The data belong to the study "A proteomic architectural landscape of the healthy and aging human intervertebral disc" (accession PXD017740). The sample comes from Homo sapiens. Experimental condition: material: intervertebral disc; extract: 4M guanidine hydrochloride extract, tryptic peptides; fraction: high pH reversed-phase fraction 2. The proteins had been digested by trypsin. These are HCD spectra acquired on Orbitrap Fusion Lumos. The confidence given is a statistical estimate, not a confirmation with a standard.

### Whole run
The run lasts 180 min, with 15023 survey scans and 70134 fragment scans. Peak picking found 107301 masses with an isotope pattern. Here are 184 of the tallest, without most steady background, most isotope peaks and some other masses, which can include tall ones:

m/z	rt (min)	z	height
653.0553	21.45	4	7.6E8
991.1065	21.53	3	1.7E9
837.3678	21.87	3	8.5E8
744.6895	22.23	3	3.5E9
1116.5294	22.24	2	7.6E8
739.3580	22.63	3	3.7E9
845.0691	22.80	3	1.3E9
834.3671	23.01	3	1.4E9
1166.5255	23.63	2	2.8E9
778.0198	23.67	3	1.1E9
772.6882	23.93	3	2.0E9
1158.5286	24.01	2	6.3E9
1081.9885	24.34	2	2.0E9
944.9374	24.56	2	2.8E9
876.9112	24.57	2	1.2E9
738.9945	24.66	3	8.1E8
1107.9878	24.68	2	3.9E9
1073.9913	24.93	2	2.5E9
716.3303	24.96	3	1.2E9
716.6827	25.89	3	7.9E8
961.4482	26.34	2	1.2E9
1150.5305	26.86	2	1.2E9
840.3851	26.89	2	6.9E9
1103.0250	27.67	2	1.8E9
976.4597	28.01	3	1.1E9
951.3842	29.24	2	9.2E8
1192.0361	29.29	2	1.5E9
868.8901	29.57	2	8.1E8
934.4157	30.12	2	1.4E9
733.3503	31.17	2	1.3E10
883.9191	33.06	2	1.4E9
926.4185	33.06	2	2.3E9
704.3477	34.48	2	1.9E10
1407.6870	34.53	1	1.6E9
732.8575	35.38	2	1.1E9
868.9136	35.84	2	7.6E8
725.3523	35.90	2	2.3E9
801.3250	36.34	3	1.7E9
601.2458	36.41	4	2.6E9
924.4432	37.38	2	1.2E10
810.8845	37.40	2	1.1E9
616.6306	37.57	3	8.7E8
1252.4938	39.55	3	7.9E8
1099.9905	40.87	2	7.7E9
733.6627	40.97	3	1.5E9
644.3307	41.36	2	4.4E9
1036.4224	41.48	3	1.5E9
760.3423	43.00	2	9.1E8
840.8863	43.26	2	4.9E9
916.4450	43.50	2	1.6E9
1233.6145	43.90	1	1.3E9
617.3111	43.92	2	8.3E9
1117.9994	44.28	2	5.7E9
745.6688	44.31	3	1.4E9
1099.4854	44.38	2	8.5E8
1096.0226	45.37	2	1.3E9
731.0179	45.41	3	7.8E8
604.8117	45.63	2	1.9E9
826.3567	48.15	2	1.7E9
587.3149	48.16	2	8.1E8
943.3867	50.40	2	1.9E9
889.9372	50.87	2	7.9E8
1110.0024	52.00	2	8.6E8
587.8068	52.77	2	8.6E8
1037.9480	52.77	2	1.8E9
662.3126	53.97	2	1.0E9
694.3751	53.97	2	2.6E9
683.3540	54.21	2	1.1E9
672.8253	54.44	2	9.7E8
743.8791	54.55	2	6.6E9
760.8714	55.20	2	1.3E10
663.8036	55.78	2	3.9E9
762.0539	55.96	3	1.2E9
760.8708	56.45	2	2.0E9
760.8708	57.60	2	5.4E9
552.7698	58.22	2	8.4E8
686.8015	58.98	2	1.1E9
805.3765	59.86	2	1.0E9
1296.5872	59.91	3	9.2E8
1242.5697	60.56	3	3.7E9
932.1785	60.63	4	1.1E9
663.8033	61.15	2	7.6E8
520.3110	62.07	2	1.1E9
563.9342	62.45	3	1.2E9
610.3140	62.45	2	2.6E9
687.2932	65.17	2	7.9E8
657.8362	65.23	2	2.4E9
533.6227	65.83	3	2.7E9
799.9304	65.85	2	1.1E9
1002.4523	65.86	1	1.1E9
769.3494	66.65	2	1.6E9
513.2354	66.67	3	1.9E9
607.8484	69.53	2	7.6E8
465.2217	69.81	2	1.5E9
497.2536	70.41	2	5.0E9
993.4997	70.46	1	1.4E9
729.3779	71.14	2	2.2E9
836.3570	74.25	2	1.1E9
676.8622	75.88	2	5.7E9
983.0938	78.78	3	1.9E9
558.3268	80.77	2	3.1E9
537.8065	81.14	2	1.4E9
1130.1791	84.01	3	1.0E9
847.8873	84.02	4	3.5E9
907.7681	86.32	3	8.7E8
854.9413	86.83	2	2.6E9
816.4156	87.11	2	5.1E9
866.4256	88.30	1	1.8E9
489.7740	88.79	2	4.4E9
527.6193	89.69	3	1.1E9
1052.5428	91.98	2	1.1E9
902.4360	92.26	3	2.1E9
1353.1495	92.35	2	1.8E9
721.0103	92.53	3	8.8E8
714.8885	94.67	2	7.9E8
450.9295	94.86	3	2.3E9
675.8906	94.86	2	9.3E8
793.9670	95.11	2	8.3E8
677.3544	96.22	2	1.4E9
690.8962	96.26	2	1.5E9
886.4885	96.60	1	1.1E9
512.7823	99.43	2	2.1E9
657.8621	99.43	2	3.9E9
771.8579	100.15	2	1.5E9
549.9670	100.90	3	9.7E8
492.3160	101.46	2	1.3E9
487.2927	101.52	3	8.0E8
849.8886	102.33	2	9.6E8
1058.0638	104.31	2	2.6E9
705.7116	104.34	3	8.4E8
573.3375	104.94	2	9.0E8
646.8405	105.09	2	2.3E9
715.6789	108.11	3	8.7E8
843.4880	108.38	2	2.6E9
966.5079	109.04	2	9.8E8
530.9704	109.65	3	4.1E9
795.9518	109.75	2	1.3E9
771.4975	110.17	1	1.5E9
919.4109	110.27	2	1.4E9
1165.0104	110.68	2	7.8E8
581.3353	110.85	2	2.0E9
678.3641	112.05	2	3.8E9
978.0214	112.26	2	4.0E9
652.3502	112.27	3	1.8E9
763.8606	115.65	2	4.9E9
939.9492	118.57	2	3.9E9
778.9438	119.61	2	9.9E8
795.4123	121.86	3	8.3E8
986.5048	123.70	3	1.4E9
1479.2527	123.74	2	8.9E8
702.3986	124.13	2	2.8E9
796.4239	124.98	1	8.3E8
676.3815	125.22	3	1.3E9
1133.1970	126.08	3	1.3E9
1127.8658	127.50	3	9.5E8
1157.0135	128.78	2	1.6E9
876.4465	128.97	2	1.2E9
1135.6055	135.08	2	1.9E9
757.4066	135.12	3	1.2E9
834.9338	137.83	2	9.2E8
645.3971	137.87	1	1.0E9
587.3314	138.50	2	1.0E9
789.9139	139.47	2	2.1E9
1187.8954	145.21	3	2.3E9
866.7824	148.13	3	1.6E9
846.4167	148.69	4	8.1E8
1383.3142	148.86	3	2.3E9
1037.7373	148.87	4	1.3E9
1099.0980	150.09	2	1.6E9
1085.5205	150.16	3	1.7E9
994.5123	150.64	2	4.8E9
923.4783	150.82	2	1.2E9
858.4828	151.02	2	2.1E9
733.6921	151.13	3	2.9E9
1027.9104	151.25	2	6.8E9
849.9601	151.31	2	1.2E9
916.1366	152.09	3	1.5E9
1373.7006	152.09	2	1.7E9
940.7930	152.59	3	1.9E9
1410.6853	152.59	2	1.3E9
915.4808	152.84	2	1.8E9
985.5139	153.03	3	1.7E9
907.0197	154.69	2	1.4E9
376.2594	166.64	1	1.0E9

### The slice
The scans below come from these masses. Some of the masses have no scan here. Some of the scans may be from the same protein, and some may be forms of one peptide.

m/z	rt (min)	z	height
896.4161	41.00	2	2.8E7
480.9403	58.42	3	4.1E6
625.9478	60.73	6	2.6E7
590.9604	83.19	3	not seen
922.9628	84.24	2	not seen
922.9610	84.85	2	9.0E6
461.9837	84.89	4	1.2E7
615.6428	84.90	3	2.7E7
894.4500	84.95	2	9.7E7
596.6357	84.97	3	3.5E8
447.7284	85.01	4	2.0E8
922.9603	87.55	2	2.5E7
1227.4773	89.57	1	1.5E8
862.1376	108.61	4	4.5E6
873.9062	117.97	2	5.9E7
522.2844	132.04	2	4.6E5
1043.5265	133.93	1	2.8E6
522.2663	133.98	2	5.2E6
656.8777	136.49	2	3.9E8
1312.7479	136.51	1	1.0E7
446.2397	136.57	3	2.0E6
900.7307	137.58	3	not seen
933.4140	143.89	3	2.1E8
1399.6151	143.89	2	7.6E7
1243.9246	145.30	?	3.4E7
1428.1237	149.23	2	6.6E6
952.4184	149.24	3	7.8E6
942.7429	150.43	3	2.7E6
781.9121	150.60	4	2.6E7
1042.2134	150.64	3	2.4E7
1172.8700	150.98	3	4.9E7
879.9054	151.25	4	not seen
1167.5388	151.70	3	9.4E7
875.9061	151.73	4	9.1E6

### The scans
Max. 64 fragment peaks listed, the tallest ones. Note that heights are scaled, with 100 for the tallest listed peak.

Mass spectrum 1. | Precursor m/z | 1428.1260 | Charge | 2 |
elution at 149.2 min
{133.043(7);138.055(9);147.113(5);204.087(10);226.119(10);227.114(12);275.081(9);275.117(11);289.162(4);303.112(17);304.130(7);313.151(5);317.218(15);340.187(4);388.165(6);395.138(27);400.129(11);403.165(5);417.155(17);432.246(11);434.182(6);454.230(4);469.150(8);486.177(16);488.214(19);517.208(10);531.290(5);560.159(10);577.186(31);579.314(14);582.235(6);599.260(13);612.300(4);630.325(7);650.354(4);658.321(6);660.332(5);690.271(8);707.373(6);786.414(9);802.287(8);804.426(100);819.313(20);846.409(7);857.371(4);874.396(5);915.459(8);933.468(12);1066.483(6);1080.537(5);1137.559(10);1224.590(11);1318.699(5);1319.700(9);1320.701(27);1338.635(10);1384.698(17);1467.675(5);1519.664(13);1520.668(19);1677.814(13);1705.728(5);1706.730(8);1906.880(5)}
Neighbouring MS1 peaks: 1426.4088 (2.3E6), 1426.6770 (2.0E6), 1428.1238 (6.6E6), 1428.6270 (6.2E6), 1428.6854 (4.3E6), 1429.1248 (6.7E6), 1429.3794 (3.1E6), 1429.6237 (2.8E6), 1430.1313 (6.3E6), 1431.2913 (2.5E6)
Leading candidate: (cam)-NMNC(cam)IEMGGNPLENSGFEPGAFDGLK (likely, 70%)
From: Biglycan (BGN, P21810), if the peptide is right
Annotation:
133.043,immonium C(cam)
147.113,y(1)
226.119,internal PGA
275.081,internal NC(cam)
275.117,a(2)
303.112,b(2)
317.218,y(3)
340.187,internal PLE
388.165,internal NC(cam)I
400.129,b(3)-NH3
403.165,internal C(cam)IE
417.155,b(3)
432.246,y(4)
454.230,internal NPLE
488.214,internal PGAFD
517.208,internal NC(cam)IE
560.159,b(4)-NH3
577.186,b(4)
579.314,y(5)
650.354,y(6)
690.271,b(5)
707.373,y(7)
786.414,y(8)-H2O
802.287,b(6)-NH3
804.426,y(8)
819.313,b(6)
915.459,y(9)-H2O
933.468,y(9)
1080.537,y(10)
1137.559,y(11)
1224.590,y(12)
1338.635,y(13)
1467.675,y(14)
1677.814,y(16)

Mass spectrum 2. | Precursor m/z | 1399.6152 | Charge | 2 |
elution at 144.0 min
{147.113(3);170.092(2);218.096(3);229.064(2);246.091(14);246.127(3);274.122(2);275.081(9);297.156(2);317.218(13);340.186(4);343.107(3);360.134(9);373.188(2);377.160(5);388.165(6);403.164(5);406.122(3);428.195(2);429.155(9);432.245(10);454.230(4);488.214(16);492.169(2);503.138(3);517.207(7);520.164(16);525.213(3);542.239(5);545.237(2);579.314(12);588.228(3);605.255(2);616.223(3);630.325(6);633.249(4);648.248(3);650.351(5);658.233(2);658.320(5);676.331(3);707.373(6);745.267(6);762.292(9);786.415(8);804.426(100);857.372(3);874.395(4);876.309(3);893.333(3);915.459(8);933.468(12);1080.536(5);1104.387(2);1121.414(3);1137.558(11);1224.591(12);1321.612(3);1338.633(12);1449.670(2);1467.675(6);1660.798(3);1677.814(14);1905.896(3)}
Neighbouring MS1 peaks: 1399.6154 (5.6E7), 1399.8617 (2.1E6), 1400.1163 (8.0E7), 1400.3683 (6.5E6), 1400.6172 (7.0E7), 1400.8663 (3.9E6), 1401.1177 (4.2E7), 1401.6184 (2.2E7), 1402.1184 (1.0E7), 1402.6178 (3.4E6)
Leading candidate: NMNC(cam)IEMGGNPLENSGFEPGAFDGLK (confident, 99%)
From: Biglycan (BGN, P21810)
Annotation:
147.113,y(1)
218.096,a(2)
229.064,b(2)-NH3
246.091,b(2)
246.127,internal C(cam)I-CO
274.122,internal C(cam)I
275.081,internal NC(cam)
317.218,y(3)
340.186,internal PLE
343.107,b(3)-NH3
360.134,b(3)
373.188,internal PGAF
388.165,internal NC(cam)I
403.164,internal C(cam)IE
406.122,internal MNC(cam)
432.245,y(4)
454.230,internal NPLE
488.214,internal PGAFD
492.169,a(4)
503.138,b(4)-NH3
517.207,internal NC(cam)IE
520.164,b(4)
545.237,internal PGAFDG
579.314,y(5)
605.255,a(5)
616.223,b(5)-NH3
633.249,b(5)
650.351,y(6)
707.373,y(7)
745.267,b(6)-NH3
762.292,b(6)
786.415,y(8)-H2O
804.426,y(8)
876.309,b(7)-NH3
893.333,b(7)
915.459,y(9)-H2O
933.468,y(9)
1080.536,y(10)
1104.387,b(10)-NH3
1121.414,b(10)
1137.558,y(11)
1224.591,y(12)
1321.612,y(13)-NH3
1338.633,y(13)
1449.670,y(14)-H2O
1467.675,y(14)
1660.798,y(16)-NH3
1677.814,y(16)
1905.896,y(19)

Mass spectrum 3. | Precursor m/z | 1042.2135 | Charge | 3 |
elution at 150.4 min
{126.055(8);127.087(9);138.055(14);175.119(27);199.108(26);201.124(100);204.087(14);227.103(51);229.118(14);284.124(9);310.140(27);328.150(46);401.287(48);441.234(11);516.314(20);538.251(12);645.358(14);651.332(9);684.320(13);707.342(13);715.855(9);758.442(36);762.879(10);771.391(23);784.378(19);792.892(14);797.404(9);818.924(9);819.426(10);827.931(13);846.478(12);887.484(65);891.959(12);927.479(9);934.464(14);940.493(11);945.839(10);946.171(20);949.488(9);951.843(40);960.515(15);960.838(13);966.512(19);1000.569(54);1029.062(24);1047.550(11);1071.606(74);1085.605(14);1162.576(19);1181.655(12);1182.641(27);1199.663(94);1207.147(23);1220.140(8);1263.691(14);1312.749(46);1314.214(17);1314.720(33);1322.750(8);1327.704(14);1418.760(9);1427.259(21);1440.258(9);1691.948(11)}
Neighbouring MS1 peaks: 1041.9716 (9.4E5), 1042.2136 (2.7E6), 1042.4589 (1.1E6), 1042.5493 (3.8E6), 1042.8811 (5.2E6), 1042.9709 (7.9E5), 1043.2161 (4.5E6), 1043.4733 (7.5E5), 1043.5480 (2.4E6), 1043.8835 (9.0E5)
Leading candidate: unassigned

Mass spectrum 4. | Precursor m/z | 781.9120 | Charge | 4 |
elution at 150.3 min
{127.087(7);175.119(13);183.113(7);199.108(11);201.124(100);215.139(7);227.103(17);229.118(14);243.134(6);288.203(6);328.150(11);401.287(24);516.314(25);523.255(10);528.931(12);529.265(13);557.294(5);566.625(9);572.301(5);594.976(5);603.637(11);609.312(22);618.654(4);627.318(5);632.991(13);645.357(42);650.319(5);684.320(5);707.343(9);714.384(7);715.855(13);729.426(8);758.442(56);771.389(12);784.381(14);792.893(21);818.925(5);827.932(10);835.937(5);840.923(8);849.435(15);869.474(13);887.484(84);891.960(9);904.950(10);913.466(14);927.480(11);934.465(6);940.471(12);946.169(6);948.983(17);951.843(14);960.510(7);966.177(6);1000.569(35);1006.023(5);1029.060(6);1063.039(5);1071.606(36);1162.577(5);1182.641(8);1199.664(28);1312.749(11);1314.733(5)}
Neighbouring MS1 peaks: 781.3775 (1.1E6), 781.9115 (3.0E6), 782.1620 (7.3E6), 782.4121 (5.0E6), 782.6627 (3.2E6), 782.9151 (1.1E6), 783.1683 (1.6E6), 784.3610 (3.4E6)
Leading candidate: DLPETLNELHLDHNK(carb)IQAIELEDLLR (likely, 65%)
From: Biglycan (BGN, P21810), if the peptide is right
Annotation:
175.119,y(1)
199.108,internal PE-CO
201.124,a(2)
215.139,internal TL
227.103,internal PE
229.118,b(2)
243.134,internal EL
288.203,y(2)
328.150,internal PET
401.287,y(3)
516.314,y(4)
645.357,y(5)
684.320,internal PETLNE
758.442,y(6)
869.474,y(7)-H2O
887.484,y(7)
966.177,y(24)+++
1000.569,y(8)
1063.039,b(18)++
1071.606,y(9)
1162.577,b(10)
1182.641,y(10)-NH3
1199.664,y(10)
1312.749,y(11)

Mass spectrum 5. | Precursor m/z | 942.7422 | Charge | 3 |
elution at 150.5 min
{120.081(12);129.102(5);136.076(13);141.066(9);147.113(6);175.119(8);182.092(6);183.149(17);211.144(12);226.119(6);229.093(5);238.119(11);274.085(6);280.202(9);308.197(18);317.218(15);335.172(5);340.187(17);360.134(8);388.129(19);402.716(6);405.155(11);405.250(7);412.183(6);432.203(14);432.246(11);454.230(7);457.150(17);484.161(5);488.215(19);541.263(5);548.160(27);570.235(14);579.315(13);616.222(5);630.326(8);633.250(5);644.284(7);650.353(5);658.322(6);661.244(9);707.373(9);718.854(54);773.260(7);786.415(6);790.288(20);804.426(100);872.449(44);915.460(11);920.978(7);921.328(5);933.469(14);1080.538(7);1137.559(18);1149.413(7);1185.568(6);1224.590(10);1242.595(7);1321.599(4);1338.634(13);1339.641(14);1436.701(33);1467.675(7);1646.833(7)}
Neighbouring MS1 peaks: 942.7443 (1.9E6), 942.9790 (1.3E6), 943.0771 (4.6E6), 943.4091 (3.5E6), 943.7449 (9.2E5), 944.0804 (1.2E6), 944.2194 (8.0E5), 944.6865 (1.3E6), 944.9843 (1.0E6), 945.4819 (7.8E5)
Against scan 2, this peptide measures about 27.99 Da heavier. The peaks in common include scan 2's y(7), y(8), y(9), y(10), y(11), y(12), y(13) and y(14). Moved by the same mass: scan 2's b(2) to 274.085, b(3) to 388.129, b(4) to 548.160, b(5) to 661.244, b(6) to 790.288.
Leading candidate: (fo)-NMNC(cam)IEMGGNPLENSGFEPGAFDGLK (probable, 85%)
From: Biglycan (BGN, P21810)
Annotation:
120.081,immonium F
129.102,y(1)-H2O
147.113,y(1)
183.149,internal PL-CO
211.144,internal PL
226.119,internal PGA
229.093,internal GGN
274.085,b(2)
317.218,y(3)
340.187,internal PLE
360.134,a(3)
388.129,b(3)
402.716,y(8)++
432.246,y(4)
454.230,internal NPLE
488.215,internal PGAFD
541.263,internal PLENS
548.160,b(4)
579.315,y(5)
633.250,a(5)
650.353,y(6)
661.244,b(5)
707.373,y(7)
773.260,b(6)-NH3
786.415,y(8)-H2O
790.288,b(6)
804.426,y(8)
915.460,y(9)-H2O
921.328,b(7)
933.469,y(9)
1080.538,y(10)
1137.559,y(11)
1149.413,b(10)
1224.590,y(12)
1321.599,y(13)-NH3
1338.634,y(13)
1339.641,y(13) 13C
1467.675,y(14)

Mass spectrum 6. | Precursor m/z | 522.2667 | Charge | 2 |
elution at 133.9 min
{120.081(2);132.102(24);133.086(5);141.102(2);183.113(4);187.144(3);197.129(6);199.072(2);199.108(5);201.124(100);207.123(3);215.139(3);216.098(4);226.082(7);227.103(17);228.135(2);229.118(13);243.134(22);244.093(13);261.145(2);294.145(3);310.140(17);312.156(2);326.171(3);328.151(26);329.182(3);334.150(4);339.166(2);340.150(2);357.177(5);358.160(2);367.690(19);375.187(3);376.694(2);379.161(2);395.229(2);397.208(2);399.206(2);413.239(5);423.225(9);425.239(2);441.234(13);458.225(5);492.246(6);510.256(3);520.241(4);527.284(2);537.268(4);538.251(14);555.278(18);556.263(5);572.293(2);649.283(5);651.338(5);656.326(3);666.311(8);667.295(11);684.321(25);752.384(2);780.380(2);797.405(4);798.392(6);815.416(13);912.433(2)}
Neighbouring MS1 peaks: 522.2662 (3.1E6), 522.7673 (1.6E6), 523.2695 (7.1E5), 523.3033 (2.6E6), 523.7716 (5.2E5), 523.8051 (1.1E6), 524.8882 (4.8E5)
Leading candidate: DLPETLNEL (confident, 99%)
From: Biglycan (BGN, P21810)
Annotation:
132.102,y(1)
187.144,internal TL-CO
197.129,internal TL-H2O
199.108,internal PE-CO
201.124,a(2)
215.139,internal TL
216.098,internal NE-CO
226.082,internal NE-H2O
227.103,internal PE
228.135,internal LN
229.118,b(2)
243.134,y(2)-H2O
244.093,internal NE
261.145,y(2)
310.140,internal PET-H2O
326.171,b(3)
328.151,internal PET
329.182,internal TLN
357.177,y(3)-H2O
358.160,y(3)-NH3
375.187,y(3)
441.234,internal LPET
458.225,internal ETLN
538.251,b(5)-H2O
555.278,internal PETLN
556.263,b(5)
572.293,y(5)-NH3
651.338,b(6)-H2O
684.321,internal PETLNE
797.405,y(7)-H2O
798.392,y(7)-NH3
815.416,y(7)
912.433,b(8)

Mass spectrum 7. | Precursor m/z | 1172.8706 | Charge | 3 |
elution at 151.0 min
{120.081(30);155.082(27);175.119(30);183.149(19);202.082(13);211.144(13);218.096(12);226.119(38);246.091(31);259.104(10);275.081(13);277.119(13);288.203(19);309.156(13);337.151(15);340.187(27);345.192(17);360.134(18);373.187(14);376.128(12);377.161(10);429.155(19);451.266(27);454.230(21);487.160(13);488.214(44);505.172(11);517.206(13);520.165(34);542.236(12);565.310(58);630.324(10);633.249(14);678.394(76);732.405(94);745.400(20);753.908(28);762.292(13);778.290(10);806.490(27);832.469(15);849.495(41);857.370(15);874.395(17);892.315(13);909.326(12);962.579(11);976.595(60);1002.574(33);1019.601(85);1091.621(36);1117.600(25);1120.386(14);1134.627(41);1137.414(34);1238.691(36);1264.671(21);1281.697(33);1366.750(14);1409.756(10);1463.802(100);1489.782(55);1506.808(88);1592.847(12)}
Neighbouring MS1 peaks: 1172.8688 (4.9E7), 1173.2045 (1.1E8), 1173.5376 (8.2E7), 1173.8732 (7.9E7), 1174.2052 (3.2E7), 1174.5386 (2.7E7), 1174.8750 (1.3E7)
Compared with scan 2, this peptide measures about 718.37 Da heavier. Shared peaks include that scan's b(2), b(3), b(4), b(5) and b(6).
Leading candidate: NMNC(cam)IEM(ox)GGNPLENSGFEPGAFDGLK(carb)LNYLR (probable, 90%)
From: Biglycan (BGN, P21810)
Annotation:
120.081,immonium F
155.082,internal PG
175.119,y(1)
183.149,internal PL-CO
202.082,internal NS
211.144,internal PL
218.096,a(2)
226.119,internal PGA
246.091,b(2)
259.104,internal NSG
275.081,internal NC(cam)
277.119,internal FE
288.203,y(2)
340.187,internal PLE
360.134,b(3)
373.187,internal PGAF
376.128,internal M(ox)GGN
451.266,y(3)
454.230,internal NPLE
488.214,internal PGAFD
517.206,internal NC(cam)IE
520.165,b(4)
565.310,y(4)
633.249,b(5)
678.394,y(5)
745.400,y(13)-NH3++
753.908,y(13)++
762.292,b(6)
832.469,y(6)-NH3
849.495,y(6)
909.326,b(7)
962.579,y(7)
1002.574,y(8)-NH3
1019.601,y(8)
1117.600,y(9)-NH3
1120.386,b(10)-NH3
1134.627,y(9)
1137.414,b(10)
1264.671,y(10)-NH3
1281.697,y(10)
1409.756,y(12)
1489.782,y(13)-NH3
1506.808,y(13)

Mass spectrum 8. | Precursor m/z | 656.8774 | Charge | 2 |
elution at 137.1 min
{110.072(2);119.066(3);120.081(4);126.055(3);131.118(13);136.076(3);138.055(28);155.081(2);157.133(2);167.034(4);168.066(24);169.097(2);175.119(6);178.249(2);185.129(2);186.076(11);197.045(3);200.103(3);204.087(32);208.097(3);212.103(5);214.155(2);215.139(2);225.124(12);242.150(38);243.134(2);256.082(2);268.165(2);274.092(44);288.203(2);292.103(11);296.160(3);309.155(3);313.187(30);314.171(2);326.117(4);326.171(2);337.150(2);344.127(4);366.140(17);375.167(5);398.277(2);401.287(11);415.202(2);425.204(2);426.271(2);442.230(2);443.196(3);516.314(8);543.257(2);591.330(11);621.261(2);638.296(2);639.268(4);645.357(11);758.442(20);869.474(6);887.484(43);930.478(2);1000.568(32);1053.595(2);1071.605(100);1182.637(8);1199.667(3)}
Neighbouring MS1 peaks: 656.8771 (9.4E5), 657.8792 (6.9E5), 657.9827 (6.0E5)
Leading candidate: IQAIELEDLLR (confident, 99%)
From: Biglycan (BGN, P21810)
Annotation:
157.133,internal AI-CO
175.119,y(1)
185.129,internal AI
200.103,internal QA
214.155,a(2)
215.139,internal IE-CO
225.124,b(2)-NH3
242.150,b(2)
243.134,internal IE
288.203,y(2)
296.160,b(3)-NH3
313.187,b(3)
314.171,internal AIE
398.277,a(4)
401.287,y(3)
426.271,b(4)
442.230,internal QAIE
516.314,y(4)
591.330,y(10)-H2O++
645.357,y(5)
758.442,y(6)
869.474,y(7)-H2O
887.484,y(7)
1000.568,y(8)
1053.595,y(9)-H2O
1071.605,y(9)
1182.637,y(10)-NH3
1199.667,y(10)

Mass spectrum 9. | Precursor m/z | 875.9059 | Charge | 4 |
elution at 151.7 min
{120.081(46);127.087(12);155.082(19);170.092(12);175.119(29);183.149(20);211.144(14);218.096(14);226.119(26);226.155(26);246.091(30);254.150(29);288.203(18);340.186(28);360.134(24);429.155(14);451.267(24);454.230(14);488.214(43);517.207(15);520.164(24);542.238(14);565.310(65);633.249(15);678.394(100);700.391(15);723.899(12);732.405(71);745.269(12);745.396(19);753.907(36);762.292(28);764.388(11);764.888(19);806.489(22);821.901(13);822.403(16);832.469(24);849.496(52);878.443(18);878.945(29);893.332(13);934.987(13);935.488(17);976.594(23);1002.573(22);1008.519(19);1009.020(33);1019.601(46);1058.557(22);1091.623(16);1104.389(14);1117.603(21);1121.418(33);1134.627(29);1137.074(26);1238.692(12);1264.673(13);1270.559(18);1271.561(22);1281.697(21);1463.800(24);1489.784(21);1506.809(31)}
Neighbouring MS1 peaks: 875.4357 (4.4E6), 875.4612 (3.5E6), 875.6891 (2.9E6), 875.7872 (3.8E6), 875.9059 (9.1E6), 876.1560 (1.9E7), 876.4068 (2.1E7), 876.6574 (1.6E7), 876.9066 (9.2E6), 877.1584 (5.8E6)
Against scan 7, this peptide measures about 16.00 Da lighter. Shared peaks include that scan's y(4), y(5), y(6), y(8), y(9), y(10), y(13) and y(13)++. Shifted by that mass: scan 7's b(7) to 893.332, b(10) to 1121.418.
Leading candidate: NMNC(cam)IEMGGNPLENSGFEPGAFDGLK(carb)LNYLR (probable, 90%)
From: Biglycan (BGN, P21810)
Annotation:
120.081,immonium F
127.087,internal PG-CO
155.082,internal PG
175.119,y(1)
183.149,internal PL-CO
211.144,internal PL
218.096,a(2)
226.119,internal PGA
246.091,b(2)
288.203,y(2)
340.186,internal PLE
360.134,b(3)
451.267,y(3)
454.230,internal NPLE
488.214,internal PGAFD
517.207,internal NC(cam)IE
520.164,b(4)
565.310,y(4)
633.249,b(5)
678.394,y(5)
745.269,b(6)-NH3
745.396,y(13)-NH3++
753.907,y(13)++
762.292,b(6)
832.469,y(6)-NH3
849.496,y(6)
893.332,b(7)
1002.573,y(8)-NH3
1019.601,y(8)
1104.389,b(10)-NH3
1117.603,y(9)-NH3
1121.418,b(10)
1134.627,y(9)
1264.673,y(10)-NH3
1281.697,y(10)
1489.784,y(13)-NH3
1506.809,y(13)

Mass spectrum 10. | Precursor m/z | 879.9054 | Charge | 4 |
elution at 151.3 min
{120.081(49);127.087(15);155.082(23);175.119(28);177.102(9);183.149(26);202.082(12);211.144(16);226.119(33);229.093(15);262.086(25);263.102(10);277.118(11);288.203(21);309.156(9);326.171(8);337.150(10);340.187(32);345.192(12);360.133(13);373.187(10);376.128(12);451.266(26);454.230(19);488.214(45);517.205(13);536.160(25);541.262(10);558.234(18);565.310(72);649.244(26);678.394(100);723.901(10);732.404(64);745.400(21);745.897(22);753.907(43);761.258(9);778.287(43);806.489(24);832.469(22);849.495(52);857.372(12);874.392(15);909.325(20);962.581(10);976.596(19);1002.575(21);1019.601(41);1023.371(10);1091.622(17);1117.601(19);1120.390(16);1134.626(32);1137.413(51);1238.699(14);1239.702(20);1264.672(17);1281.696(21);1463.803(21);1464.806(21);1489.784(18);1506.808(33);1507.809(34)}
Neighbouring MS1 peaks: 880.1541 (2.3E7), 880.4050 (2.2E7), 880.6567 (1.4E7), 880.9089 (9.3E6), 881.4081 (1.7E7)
Same neutral mass as scan 7, at another charge and at about the same time. A modification may sit on another residue here, which would move the fragments between the two sites. Recurring here: that scan's y(5), y(6), y(7), y(8), y(9), y(10), y(13) and y(13)++.
Leading candidate: NM(ox)NC(cam)IEMGGNPLENSGFEPGAFDGLK(carb)LNYLR (probable, 90%)
From: Biglycan (BGN, P21810)
Annotation:
120.081,immonium F
127.087,internal PG-CO
155.082,internal PG
175.119,y(1)
183.149,internal PL-CO
202.082,internal NS
211.144,internal PL
226.119,internal PGA
229.093,internal GGN
262.086,b(2)
263.102,internal FD
277.118,internal FE
288.203,y(2)
340.187,internal PLE
360.133,internal MGGN
373.187,internal PGAF
376.128,b(3)
451.266,y(3)
454.230,internal NPLE
488.214,internal PGAFD
517.205,internal NC(cam)IE
536.160,b(4)
541.262,internal PLENS
565.310,y(4)
649.244,b(5)
678.394,y(5)
745.400,y(13)-NH3++
745.897,y(13)-NH3++ 13C
753.907,y(13)++
761.258,b(6)-NH3
778.287,b(6)
832.469,y(6)-NH3
849.495,y(6)
909.325,b(7)
962.581,y(7)
1002.575,y(8)-NH3
1019.601,y(8)
1023.371,b(9)
1117.601,y(9)-NH3
1120.390,b(10)-NH3
1134.626,y(9)
1137.413,b(10)
1264.672,y(10)-NH3
1281.696,y(10)
1489.784,y(13)-NH3
1506.808,y(13)
1507.809,y(13) 13C

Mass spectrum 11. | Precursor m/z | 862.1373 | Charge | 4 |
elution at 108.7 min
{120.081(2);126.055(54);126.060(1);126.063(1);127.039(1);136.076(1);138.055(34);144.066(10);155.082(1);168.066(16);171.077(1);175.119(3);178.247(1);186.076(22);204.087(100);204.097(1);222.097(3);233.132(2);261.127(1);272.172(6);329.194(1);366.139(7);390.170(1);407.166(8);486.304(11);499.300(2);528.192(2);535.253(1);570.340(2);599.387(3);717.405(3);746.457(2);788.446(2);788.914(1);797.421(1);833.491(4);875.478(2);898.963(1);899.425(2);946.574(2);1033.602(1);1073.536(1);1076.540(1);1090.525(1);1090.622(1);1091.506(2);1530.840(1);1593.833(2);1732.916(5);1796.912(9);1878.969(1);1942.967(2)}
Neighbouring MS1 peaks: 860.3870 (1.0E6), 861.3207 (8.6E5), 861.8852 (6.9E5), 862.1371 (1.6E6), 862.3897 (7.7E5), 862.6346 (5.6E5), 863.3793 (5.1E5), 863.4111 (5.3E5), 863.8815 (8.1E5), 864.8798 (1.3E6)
Leading candidate: M(ox)IEN(HexNAc6Hex3Fuc1)GSLSFLPTLR at M+1 (probable, 90%)
From: Biglycan (BGN, P21810)
Annotation:
120.081,immonium F
138.055,HexNAc fragment
144.066,HexNAc fragment
168.066,HexNAc-2H2O
175.119,y(1)
186.076,HexNAc-H2O
204.087,HexNAc
233.132,a(2)
261.127,b(2)
366.139,HexHexNAc
390.170,b(3)
486.304,y(4)
528.192,Hex2HexNAc
599.387,y(5)
746.457,y(6)
797.421,Y0++
833.491,y(7)
898.963,Y1++
946.574,y(8)
1033.602,y(9)
1073.536,Y2+Fuc++
1090.525,b(10)-H2O
1090.622,y(10)
1091.506,b(10)-NH3
1593.833,Y0
1796.912,Y1
1942.967,Y1+Fuc

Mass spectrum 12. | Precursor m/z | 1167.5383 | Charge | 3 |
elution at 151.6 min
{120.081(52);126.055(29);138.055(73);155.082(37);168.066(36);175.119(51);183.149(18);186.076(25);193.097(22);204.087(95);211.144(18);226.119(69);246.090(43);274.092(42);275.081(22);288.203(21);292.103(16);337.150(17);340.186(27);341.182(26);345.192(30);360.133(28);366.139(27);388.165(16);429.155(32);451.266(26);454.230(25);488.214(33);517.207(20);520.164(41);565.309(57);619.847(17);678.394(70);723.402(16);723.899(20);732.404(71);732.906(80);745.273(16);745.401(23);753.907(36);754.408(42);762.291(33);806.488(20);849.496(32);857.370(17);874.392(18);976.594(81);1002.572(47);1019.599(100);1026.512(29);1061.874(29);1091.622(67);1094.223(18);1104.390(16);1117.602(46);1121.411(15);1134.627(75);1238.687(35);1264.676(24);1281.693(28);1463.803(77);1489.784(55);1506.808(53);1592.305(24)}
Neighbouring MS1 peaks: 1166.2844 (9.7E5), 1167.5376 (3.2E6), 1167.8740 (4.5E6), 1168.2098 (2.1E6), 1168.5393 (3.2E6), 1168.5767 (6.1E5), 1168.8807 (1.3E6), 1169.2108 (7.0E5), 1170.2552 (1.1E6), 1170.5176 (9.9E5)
The same neutral mass as scan 9, in a different charge state and at about the same time. Recurring here: scan 9's y(4), y(5), y(6), y(8), y(9), y(10), y(13) and y(13)++.
Leading candidate: NMNC(cam)IEMGGNPLENSGFEPGAFDGLK(carb)LNYLR (probable, 90%)
From: Biglycan (BGN, P21810)
Annotation:
120.081,immonium F
155.082,internal PG
175.119,y(1)
183.149,internal PL-CO
211.144,internal PL
226.119,internal PGA
246.090,b(2)
275.081,internal NC(cam)
288.203,y(2)
340.186,internal PLE
360.133,b(3)
388.165,internal NC(cam)I
451.266,y(3)
454.230,internal NPLE
488.214,internal PGAFD
517.207,internal NC(cam)IE
520.164,b(4)
565.309,y(4)
678.394,y(5)
745.401,y(13)-NH3++
753.907,y(13)++
754.408,y(13)++ 13C
762.291,b(6)
849.496,y(6)
1002.572,y(8)-NH3
1019.599,y(8)
1104.390,b(10)-NH3
1117.602,y(9)-NH3
1121.411,b(10)
1134.627,y(9)
1264.676,y(10)-NH3
1281.693,y(10)
1489.784,y(13)-NH3
1506.808,y(13)

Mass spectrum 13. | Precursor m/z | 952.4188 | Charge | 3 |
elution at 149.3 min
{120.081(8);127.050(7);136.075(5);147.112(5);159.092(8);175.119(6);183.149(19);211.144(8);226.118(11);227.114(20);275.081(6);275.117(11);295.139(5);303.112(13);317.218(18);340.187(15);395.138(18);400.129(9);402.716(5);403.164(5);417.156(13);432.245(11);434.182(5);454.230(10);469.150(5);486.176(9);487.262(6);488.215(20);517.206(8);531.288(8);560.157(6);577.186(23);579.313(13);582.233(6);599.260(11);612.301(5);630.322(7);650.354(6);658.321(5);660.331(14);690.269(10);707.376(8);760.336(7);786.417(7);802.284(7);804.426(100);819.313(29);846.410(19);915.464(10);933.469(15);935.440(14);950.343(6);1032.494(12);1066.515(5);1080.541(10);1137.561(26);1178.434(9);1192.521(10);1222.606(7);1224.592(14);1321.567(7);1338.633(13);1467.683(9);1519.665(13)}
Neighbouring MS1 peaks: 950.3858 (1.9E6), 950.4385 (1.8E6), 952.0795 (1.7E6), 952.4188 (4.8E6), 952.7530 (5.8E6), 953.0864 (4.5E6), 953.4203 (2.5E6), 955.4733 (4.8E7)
Compared with scan 2, the neutral mass is about 57.02 Da heavier. Recurring here: that scan's y(7), y(8), y(9), y(10), y(11), y(12), y(13) and y(14). Moved by the same mass: scan 2's b(2) to 303.112, b(3) to 417.156, b(4) to 577.186, b(5) to 690.269, b(6) to 819.313.
Leading candidate: (cam)-NMNC(cam)IEMGGNPLENSGFEPGAFDGLK (likely, 75%)
From: Biglycan (BGN, P21810), if the peptide is right
Annotation:
120.081,immonium F
147.112,y(1)
183.149,internal PL-CO
211.144,internal PL
226.118,internal PGA
275.081,internal NC(cam)
275.117,a(2)
303.112,b(2)
317.218,y(3)
340.187,internal PLE
400.129,b(3)-NH3
402.716,y(8)++
403.164,internal C(cam)IE
417.156,b(3)
432.245,y(4)
454.230,internal NPLE
488.215,internal PGAFD
517.206,internal NC(cam)IE
560.157,b(4)-NH3
577.186,b(4)
579.313,y(5)
650.354,y(6)
690.269,b(5)
707.376,y(7)
786.417,y(8)-H2O
802.284,b(6)-NH3
804.426,y(8)
819.313,b(6)
915.464,y(9)-H2O
933.469,y(9)
1080.541,y(10)
1137.561,y(11)
1178.434,b(10)
1224.592,y(12)
1338.633,y(13)
1467.683,y(14)

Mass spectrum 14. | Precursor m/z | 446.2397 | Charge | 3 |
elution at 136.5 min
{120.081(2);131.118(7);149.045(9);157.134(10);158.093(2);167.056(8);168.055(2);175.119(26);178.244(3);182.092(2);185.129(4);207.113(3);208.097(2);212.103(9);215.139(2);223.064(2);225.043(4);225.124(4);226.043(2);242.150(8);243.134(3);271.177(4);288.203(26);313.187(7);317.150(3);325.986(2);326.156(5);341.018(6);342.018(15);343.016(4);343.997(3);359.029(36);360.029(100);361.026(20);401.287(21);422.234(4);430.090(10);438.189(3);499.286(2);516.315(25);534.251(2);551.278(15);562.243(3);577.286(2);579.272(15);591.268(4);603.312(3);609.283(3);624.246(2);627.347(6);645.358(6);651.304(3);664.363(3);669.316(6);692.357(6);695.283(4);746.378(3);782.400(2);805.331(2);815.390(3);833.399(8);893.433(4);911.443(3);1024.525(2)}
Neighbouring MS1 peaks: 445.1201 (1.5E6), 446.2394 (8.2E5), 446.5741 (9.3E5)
Leading candidate: no reliable match

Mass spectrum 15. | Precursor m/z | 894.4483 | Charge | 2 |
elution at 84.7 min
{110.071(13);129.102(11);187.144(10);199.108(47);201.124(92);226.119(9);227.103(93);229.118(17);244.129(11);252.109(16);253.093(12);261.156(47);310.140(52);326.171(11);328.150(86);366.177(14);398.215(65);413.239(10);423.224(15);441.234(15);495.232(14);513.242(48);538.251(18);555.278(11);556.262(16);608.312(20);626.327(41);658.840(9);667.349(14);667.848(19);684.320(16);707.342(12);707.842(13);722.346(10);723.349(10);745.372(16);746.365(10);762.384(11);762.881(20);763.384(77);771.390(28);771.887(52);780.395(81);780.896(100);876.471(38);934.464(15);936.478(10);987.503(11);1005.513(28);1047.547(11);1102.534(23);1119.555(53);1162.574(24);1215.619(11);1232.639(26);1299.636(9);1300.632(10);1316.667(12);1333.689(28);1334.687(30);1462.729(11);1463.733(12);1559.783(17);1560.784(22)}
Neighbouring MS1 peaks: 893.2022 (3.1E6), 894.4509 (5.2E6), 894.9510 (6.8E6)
Compared with scan 6, this peptide measures about 744.36 Da heavier. Recurring here: that scan's b(2), b(3) and b(5). Shifted by that mass: scan 6's y(1) to 876.471 (y(7) here), y(2) to 1005.513 (y(8) here), y(3) to 1119.555 (y(9) here), y(7) to 1559.783 (y(13) here).
Leading candidate: DLPETLNELHLDHNK (confident, 99%)
From: Biglycan (BGN, P21810)
Annotation:
110.071,immonium H
129.102,y(1)-H2O
199.108,internal PE-CO
201.124,a(2)
227.103,internal PE
229.118,b(2)
244.129,y(2)-NH3
252.109,internal HN
253.093,internal DH
261.156,y(2)
310.140,internal PET-H2O
326.171,b(3)
328.150,internal PET
366.177,internal HLD
398.215,y(3)
441.234,internal LPET
495.232,y(4)-H2O
513.242,y(4)
538.251,b(5)-H2O
555.278,internal PETLN
556.262,b(5)
608.312,y(5)-H2O
626.327,y(5)
658.840,y(11)-NH3++
667.349,y(11)++
667.848,y(11)++ 13C
684.320,internal PETLNE
723.349,y(12)-NH3++
745.372,y(6)-H2O
746.365,y(6)-NH3
763.384,y(6)
771.390,y(13)-H2O++
771.887,y(13)-NH3++
780.395,y(13)++
780.896,y(13)++ 13C
876.471,y(7)
987.503,y(8)-H2O
1005.513,y(8)
1102.534,y(9)-NH3
1119.555,y(9)
1162.574,b(10)
1215.619,y(10)-NH3
1232.639,y(10)
1316.667,y(11)-NH3
1333.689,y(11)
1334.687,y(11) 13C
1462.729,y(12)
1463.733,y(12) 13C
1559.783,y(13)
1560.784,y(13) 13C

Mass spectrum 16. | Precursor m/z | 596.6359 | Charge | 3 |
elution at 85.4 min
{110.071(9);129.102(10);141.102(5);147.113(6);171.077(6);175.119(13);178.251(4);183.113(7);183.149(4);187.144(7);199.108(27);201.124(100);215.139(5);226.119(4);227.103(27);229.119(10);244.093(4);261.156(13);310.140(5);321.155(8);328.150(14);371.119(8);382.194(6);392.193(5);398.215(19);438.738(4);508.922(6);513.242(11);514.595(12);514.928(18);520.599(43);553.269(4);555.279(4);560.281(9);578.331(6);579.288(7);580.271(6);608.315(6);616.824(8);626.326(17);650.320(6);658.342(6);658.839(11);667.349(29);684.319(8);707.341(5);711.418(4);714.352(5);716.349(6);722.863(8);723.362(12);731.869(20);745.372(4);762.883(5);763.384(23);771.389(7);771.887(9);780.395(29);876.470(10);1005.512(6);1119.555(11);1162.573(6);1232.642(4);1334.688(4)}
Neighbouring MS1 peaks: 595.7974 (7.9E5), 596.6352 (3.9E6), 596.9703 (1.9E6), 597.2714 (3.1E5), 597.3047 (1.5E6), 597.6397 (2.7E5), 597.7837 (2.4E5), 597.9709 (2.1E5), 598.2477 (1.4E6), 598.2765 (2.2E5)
Same neutral mass as scan 15, at another charge. The peaks in common include scan 15's y(5), y(6), y(7), y(8), y(9), y(10), y(11)++ and y(13)++.
Leading candidate: DLPETLNELHLDHNK (confident, 99%)
From: Biglycan (BGN, P21810)
Annotation:
110.071,immonium H
129.102,y(1)-H2O
147.113,y(1)
187.144,internal TL-CO
199.108,internal PE-CO
201.124,a(2)
215.139,internal TL
227.103,internal PE
229.119,b(2)
244.093,internal NE
261.156,y(2)
310.140,internal PET-H2O
328.150,internal PET
382.194,y(6)++
398.215,y(3)
438.738,y(7)++
513.242,y(4)
520.599,y(13)+++
555.279,internal PETLN
560.281,y(9)++
608.315,y(5)-H2O
616.824,y(10)++
626.326,y(5)
658.342,y(11)-H2O++
658.839,y(11)-NH3++
667.349,y(11)++
684.319,internal PETLNE
722.863,y(12)-H2O++
723.362,y(12)-NH3++
731.869,y(12)++
745.372,y(6)-H2O
763.384,y(6)
771.389,y(13)-H2O++
771.887,y(13)-NH3++
780.395,y(13)++
876.470,y(7)
1005.512,y(8)
1119.555,y(9)
1162.573,b(10)
1232.642,y(10)

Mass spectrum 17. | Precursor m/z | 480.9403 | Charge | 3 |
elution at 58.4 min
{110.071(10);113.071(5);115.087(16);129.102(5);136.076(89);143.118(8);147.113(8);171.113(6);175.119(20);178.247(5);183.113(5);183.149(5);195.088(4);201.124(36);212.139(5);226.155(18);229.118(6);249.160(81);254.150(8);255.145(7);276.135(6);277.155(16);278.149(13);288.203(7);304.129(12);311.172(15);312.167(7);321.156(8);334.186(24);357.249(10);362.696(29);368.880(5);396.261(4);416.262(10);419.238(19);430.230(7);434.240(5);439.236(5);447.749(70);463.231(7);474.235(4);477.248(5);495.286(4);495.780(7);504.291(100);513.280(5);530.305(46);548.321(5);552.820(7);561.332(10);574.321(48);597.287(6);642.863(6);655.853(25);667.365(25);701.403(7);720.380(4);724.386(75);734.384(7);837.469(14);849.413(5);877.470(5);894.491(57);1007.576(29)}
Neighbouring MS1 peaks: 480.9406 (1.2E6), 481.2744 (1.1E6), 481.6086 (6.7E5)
Leading candidate: LYR(cit)LGLGHNQIR (probable, 90%)
From: Biglycan (BGN, P21810)
Annotation:
110.071,immonium H
136.076,immonium Y
143.118,internal LG-CO
171.113,internal LG
175.119,y(1)
195.088,internal GH
249.160,a(2)
277.155,b(2)
288.203,y(2)
321.156,internal YR(cit)
334.186,y(5)++
362.696,y(6)++
416.262,y(3)
419.238,y(7)++
434.240,b(3)
439.236,y(8)-NH3++
447.749,y(8)++
495.780,y(9)-NH3++
504.291,y(9)++
513.280,b(9)++
530.305,y(4)
574.321,y(10)-NH3++
655.853,y(11)-NH3++
667.365,y(5)
724.386,y(6)
837.469,y(7)
877.470,y(8)-NH3
894.491,y(8)
1007.576,y(9)

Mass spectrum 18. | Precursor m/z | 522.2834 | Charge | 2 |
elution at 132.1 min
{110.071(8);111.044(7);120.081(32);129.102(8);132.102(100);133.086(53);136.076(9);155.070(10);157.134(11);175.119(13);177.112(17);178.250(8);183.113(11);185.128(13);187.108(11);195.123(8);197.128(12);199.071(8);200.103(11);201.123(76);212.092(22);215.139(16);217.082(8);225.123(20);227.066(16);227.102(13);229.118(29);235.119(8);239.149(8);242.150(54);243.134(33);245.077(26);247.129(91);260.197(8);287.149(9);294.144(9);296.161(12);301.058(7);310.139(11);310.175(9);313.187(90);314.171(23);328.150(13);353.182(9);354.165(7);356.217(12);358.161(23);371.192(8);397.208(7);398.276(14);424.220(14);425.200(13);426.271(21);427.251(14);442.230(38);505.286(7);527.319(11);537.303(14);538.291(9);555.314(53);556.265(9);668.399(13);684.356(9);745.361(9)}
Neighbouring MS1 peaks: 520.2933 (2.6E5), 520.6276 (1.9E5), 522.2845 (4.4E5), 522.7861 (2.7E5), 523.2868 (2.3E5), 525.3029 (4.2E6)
Against scan 8, the neutral mass is about 269.19 Da lighter. Shared peaks include scan 8's b(2), b(3) and b(4). Shifted by that mass: that scan's y(3) to 132.102 (y(1) here), y(4) to 247.129 (y(2) here).
Leading candidate: IQAIELEDL (confident, 99%)
From: Biglycan (BGN, P21810)
Annotation:
132.102,y(1)
157.134,internal AI-CO
185.128,internal AI
200.103,internal QA
215.139,internal IE-CO
217.082,internal ED-CO
225.123,b(2)-NH3
227.066,internal ED-H2O
229.118,y(2)-H2O
242.150,b(2)
243.134,internal IE
245.077,internal ED
247.129,y(2)
296.161,b(3)-NH3
313.187,b(3)
314.171,internal AIE
356.217,internal IEL
358.161,y(3)-H2O
398.276,a(4)
426.271,b(4)
442.230,internal QAIE
527.319,a(5)
537.303,b(5)-H2O
538.291,b(5)-NH3
555.314,b(5)
668.399,b(6)

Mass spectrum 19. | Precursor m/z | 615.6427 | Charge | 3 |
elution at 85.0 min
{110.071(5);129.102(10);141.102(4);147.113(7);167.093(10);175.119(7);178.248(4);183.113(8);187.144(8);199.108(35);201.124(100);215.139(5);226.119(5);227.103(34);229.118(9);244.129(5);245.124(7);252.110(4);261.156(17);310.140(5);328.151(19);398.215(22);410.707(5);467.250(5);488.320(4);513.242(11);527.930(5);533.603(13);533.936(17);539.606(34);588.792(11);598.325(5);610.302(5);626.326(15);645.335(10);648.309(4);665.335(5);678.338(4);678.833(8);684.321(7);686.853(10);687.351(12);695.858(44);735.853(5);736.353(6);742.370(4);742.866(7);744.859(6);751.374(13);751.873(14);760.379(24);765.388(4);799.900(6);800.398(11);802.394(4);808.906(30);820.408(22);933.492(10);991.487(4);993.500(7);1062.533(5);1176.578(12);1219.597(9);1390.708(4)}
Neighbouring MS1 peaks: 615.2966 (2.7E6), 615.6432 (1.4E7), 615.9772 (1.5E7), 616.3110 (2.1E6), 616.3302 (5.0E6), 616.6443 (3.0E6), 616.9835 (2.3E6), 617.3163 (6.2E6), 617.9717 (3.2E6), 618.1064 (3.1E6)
Relative to scan 16, the neutral mass is about 57.02 Da heavier. The peaks in common include that scan's b(2), y(1), y(2), y(3), y(4) and y(5). Shifted by that mass, divided by the ion's charge: that scan's b(10) to 1219.597, y(6) to 820.408, y(6)++ to 410.707, y(7) to 933.492, y(7)++ to 467.250.
Leading candidate: DLPETLNELH(cam)LDHNK (probable, 90%)
From: Biglycan (BGN, P21810)
Annotation:
110.071,immonium H
129.102,y(1)-H2O
147.113,y(1)
187.144,internal TL-CO
199.108,internal PE-CO
201.124,a(2)
215.139,internal TL
227.103,internal PE
229.118,b(2)
244.129,y(2)-NH3
252.110,internal HN
261.156,y(2)
310.140,internal PET-H2O
328.151,internal PET
398.215,y(3)
410.707,y(6)++
467.250,y(7)++
513.242,y(4)
539.606,y(13)+++
588.792,y(9)++
610.302,b(10)++
626.326,y(5)
645.335,y(10)++
684.321,internal PETLNE
686.853,y(11)-H2O++
687.351,y(11)-NH3++
695.858,y(11)++
751.374,y(12)-H2O++
751.873,y(12)-NH3++
760.379,y(12)++
799.900,y(13)-H2O++
800.398,y(13)-NH3++
802.394,y(6)-H2O
808.906,y(13)++
820.408,y(6)
933.492,y(7)
1062.533,y(8)
1176.578,y(9)
1219.597,b(10)
1390.708,y(11)

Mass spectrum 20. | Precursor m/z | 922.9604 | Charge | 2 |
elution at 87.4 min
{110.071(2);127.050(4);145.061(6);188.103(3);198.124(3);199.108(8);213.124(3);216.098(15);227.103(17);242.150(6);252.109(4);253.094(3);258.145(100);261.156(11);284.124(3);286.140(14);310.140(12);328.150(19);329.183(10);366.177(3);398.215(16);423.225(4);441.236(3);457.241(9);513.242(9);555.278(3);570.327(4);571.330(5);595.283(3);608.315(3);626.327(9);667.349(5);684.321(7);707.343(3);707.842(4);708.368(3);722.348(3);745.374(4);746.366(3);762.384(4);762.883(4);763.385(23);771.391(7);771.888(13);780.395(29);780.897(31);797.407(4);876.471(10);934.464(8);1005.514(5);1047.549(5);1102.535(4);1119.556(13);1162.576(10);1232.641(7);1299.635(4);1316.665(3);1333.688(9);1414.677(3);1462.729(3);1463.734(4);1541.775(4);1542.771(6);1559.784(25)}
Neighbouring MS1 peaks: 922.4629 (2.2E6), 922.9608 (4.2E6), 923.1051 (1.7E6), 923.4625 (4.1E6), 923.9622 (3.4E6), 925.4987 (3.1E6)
Same neutral mass as scan 19, at another charge, but 2 min later. A modification may sit on another residue here, which would move the fragments between the two sites. Shared peaks include that scan's y(2), y(3), y(4) and y(5).
Leading candidate: (cam)-DLPETLNELHLDHNK (likely, 70%)
From: Biglycan (BGN, P21810), if the peptide is right
Annotation:
110.071,immonium H
145.061,a(1)
199.108,internal PE-CO
227.103,internal PE
252.109,internal HN
253.094,internal DH
258.145,a(2)
261.156,y(2)
286.140,b(2)
310.140,internal PET-H2O
328.150,internal PET
329.183,internal TLN
366.177,internal HLD
398.215,y(3)
441.236,internal LPET
513.242,y(4)
555.278,internal PETLN
608.315,y(5)-H2O
626.327,y(5)
667.349,y(11)++
684.321,internal PETLNE
745.374,y(6)-H2O
746.366,y(6)-NH3
763.385,y(6)
771.391,y(13)-H2O++
771.888,y(13)-NH3++
780.395,y(13)++
780.897,y(13)++ 13C
876.471,y(7)
1005.514,y(8)
1102.535,y(9)-NH3
1119.556,y(9)
1232.641,y(10)
1316.665,y(11)-NH3
1333.688,y(11)
1462.729,y(12)
1463.734,y(12) 13C
1541.775,y(13)-H2O
1542.771,y(13)-H2O 13C
1559.784,y(13)

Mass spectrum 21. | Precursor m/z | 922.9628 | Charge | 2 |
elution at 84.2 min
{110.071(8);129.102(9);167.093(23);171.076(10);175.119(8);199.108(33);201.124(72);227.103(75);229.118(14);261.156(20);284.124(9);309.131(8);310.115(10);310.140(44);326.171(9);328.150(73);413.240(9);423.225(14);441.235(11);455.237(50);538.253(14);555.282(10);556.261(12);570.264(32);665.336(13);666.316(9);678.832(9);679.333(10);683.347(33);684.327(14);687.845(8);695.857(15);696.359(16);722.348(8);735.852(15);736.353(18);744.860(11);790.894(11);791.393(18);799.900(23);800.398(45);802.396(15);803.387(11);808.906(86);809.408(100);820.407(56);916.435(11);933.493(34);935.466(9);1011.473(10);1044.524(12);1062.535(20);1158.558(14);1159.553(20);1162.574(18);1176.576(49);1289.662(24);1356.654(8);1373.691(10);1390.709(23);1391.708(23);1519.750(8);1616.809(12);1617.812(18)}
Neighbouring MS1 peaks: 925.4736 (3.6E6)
The same neutral mass as scan 19, at another charge. A modification may sit on another residue here, which would move the fragments between the two sites. Shared peaks include that scan's b(2), y(2), y(6), y(7), y(8), y(9) and y(13)++.
Leading candidate: DLPETLNELHLDH(cam)NK (likely, 75%)
From: Biglycan (BGN, P21810), if the peptide is right
Annotation:
110.071,immonium H
129.102,y(1)-H2O
199.108,internal PE-CO
201.124,a(2)
227.103,internal PE
229.118,b(2)
261.156,y(2)
309.131,internal H(cam)N
310.115,internal DH(cam)
310.140,internal PET-H2O
326.171,b(3)
328.150,internal PET
441.235,internal LPET
455.237,y(3)
538.253,b(5)-H2O
555.282,internal PETLN
556.261,b(5)
570.264,y(4)
665.336,y(5)-H2O
666.316,y(5)-NH3
683.347,y(5)
799.900,y(13)-H2O++
800.398,y(13)-NH3++
802.396,y(6)-H2O
803.387,y(6)-NH3
808.906,y(13)++
809.408,y(13)++ 13C
820.407,y(6)
933.493,y(7)
1044.524,y(8)-H2O
1062.535,y(8)
1158.558,y(9)-H2O
1159.553,y(9)-NH3
1162.574,b(10)
1176.576,y(9)
1289.662,y(10)
1373.691,y(11)-NH3
1519.750,y(12)
1616.809,y(13)
1617.812,y(13) 13C

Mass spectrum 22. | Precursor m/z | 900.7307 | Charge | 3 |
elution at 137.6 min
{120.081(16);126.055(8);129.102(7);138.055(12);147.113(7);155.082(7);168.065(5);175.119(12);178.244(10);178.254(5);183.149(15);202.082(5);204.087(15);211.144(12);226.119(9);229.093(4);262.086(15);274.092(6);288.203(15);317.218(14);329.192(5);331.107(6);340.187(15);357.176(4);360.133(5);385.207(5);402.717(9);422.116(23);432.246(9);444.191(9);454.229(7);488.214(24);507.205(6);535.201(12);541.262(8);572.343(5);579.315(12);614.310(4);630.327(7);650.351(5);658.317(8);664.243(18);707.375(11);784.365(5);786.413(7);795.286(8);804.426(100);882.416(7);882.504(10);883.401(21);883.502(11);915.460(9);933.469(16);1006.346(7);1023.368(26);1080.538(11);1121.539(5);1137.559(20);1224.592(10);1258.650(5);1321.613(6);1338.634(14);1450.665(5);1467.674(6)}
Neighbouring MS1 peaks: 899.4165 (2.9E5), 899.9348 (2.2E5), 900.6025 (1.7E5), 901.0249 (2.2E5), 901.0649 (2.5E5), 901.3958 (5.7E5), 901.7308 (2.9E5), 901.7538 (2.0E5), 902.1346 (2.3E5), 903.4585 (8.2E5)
Against scan 2, the neutral mass is about 98.05 Da lighter. Shared peaks include that scan's y(7), y(8), y(9), y(10), y(11), y(12), y(13) and y(14). Moved by the same mass: that scan's b(3) to 262.086 (b(2) here), b(4) to 422.116 (b(3) here), b(5) to 535.201 (b(4) here), b(6) to 664.243 (b(5) here), b(7) to 795.286 (b(6) here).
Leading candidate: M(ox)NC(cam)IEMGGNPLENSGFEPGAFDGLK (confident, 99%)
From: Biglycan (BGN, P21810)
Annotation:
120.081,immonium F
129.102,y(1)-H2O
147.113,y(1)
155.082,internal PG
183.149,internal PL-CO
202.082,internal NS
211.144,internal PL
226.119,internal PGA
229.093,internal GGN
262.086,b(2)
317.218,y(3)
340.187,internal PLE
357.176,internal LEN
360.133,internal MGGN
402.717,y(8)++
422.116,b(3)
432.246,y(4)
454.229,internal NPLE
488.214,internal PGAFD
507.205,a(4)
535.201,b(4)
541.262,internal PLENS
579.315,y(5)
650.351,y(6)
664.243,b(5)
707.375,y(7)
786.413,y(8)-H2O
795.286,b(6)
804.426,y(8)
915.460,y(9)-H2O
933.469,y(9)
1006.346,b(9)-NH3
1023.368,b(9)
1080.538,y(10)
1137.559,y(11)
1224.592,y(12)
1321.613,y(13)-NH3
1338.634,y(13)
1467.674,y(14)

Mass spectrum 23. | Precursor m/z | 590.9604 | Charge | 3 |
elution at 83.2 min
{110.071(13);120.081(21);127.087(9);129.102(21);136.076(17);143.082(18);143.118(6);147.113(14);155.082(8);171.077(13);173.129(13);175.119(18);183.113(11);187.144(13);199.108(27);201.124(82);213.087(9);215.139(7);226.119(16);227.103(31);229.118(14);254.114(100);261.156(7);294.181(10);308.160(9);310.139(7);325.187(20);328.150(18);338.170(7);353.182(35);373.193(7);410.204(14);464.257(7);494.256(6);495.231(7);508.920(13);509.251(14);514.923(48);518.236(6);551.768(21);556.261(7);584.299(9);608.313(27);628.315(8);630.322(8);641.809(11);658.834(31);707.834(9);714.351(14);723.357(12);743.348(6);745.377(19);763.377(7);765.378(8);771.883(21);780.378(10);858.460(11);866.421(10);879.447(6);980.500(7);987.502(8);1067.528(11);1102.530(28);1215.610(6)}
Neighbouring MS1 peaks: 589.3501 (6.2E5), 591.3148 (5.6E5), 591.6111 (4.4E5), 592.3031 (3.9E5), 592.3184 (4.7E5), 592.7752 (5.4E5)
Against scan 15, this peptide measures about 17.02 Da lighter. Recurring here: scan 15's b(2), b(5) and y(2). Shifted by that mass, divided by the ion's charge: scan 15's y(9) to 1102.530, y(10) to 1215.610, y(11)++ to 658.834, y(13)++ to 771.883.
Leading candidate: DLPETLN(-nh3)ELHLDHNK (likely, 75%)
From: Biglycan (BGN, P21810), if the peptide is right
Annotation:
110.071,immonium H
129.102,y(1)-H2O
147.113,y(1)
201.124,a(2)
229.118,b(2)
261.156,y(2)
308.160,b(3)-H2O
310.139,internal PET-H2O
328.150,internal PET
373.193,y(6)-H2O++
494.256,y(8)-H2O++
495.231,y(4)-H2O
514.923,y(13)+++
551.768,y(9)++
556.261,b(5)
608.313,y(10)++
658.834,y(11)++
714.351,y(12)-H2O++
723.357,y(12)++
745.377,y(6)-H2O
771.883,y(13)++
858.460,y(7)-H2O
987.502,y(8)-H2O
1102.530,y(9)
1215.610,y(10)

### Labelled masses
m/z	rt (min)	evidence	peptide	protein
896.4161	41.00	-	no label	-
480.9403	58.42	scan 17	LYR(cit)LGLGHNQIR	BGN
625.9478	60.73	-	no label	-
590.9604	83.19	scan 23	DLPETLN(-nh3)ELHLDHNK (uncertain)	BGN, if the peptide is right
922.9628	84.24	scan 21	DLPETLNELHLDH(cam)NK (uncertain)	BGN, if the peptide is right
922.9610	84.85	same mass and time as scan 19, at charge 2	DLPETLNELH(cam)LDHNK	BGN
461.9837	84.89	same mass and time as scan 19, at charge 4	DLPETLNELH(cam)LDHNK	BGN
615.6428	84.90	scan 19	DLPETLNELH(cam)LDHNK	BGN
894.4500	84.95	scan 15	DLPETLNELHLDHNK	BGN
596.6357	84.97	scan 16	DLPETLNELHLDHNK	BGN
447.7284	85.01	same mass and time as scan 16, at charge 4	DLPETLNELHLDHNK	BGN
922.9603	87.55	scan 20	(cam)-DLPETLNELHLDHNK (uncertain)	BGN, if the peptide is right
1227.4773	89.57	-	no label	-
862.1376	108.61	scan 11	M(ox)IEN(HexNAc6Hex3Fuc1)GSLSFLPTLR at M+1	BGN
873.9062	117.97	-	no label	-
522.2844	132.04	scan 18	IQAIELEDL	BGN
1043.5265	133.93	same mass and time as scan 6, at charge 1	DLPETLNEL	BGN
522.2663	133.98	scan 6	DLPETLNEL	BGN
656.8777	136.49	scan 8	IQAIELEDLLR	BGN
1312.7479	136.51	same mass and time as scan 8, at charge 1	IQAIELEDLLR	BGN
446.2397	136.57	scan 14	no label	-
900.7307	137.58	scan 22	M(ox)NC(cam)IEMGGNPLENSGFEPGAFDGLK	BGN
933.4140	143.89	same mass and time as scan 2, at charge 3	NMNC(cam)IEMGGNPLENSGFEPGAFDGLK	BGN
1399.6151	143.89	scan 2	NMNC(cam)IEMGGNPLENSGFEPGAFDGLK	BGN
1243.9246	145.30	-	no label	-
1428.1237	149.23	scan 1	(cam)-NMNC(cam)IEMGGNPLENSGFEPGAFDGLK (uncertain)	BGN, if the peptide is right
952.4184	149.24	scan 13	(cam)-NMNC(cam)IEMGGNPLENSGFEPGAFDGLK (uncertain)	BGN, if the peptide is right
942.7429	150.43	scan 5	(fo)-NMNC(cam)IEMGGNPLENSGFEPGAFDGLK	BGN
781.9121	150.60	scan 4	DLPETLNELHLDHNK(carb)IQAIELEDLLR (uncertain)	BGN, if the peptide is right
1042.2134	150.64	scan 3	no label	-
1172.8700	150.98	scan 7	NMNC(cam)IEM(ox)GGNPLENSGFEPGAFDGLK(carb)LNYLR	BGN
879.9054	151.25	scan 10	NM(ox)NC(cam)IEMGGNPLENSGFEPGAFDGLK(carb)LNYLR	BGN
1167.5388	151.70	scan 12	NMNC(cam)IEMGGNPLENSGFEPGAFDGLK(carb)LNYLR	BGN
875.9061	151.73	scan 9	NMNC(cam)IEMGGNPLENSGFEPGAFDGLK(carb)LNYLR	BGN

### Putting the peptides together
- Scans 2, 5, 6, 7, 8, 9, 10, 11, 12, 15, 16, 17, 18, 19 and 22: 9 peptides of Biglycan (BGN, P21810). These scans cover residues 184-214, 226-251 and 255-280 of its 368 residues. Scans 1, 4, 13, 20, 21 and 23 may belong here too.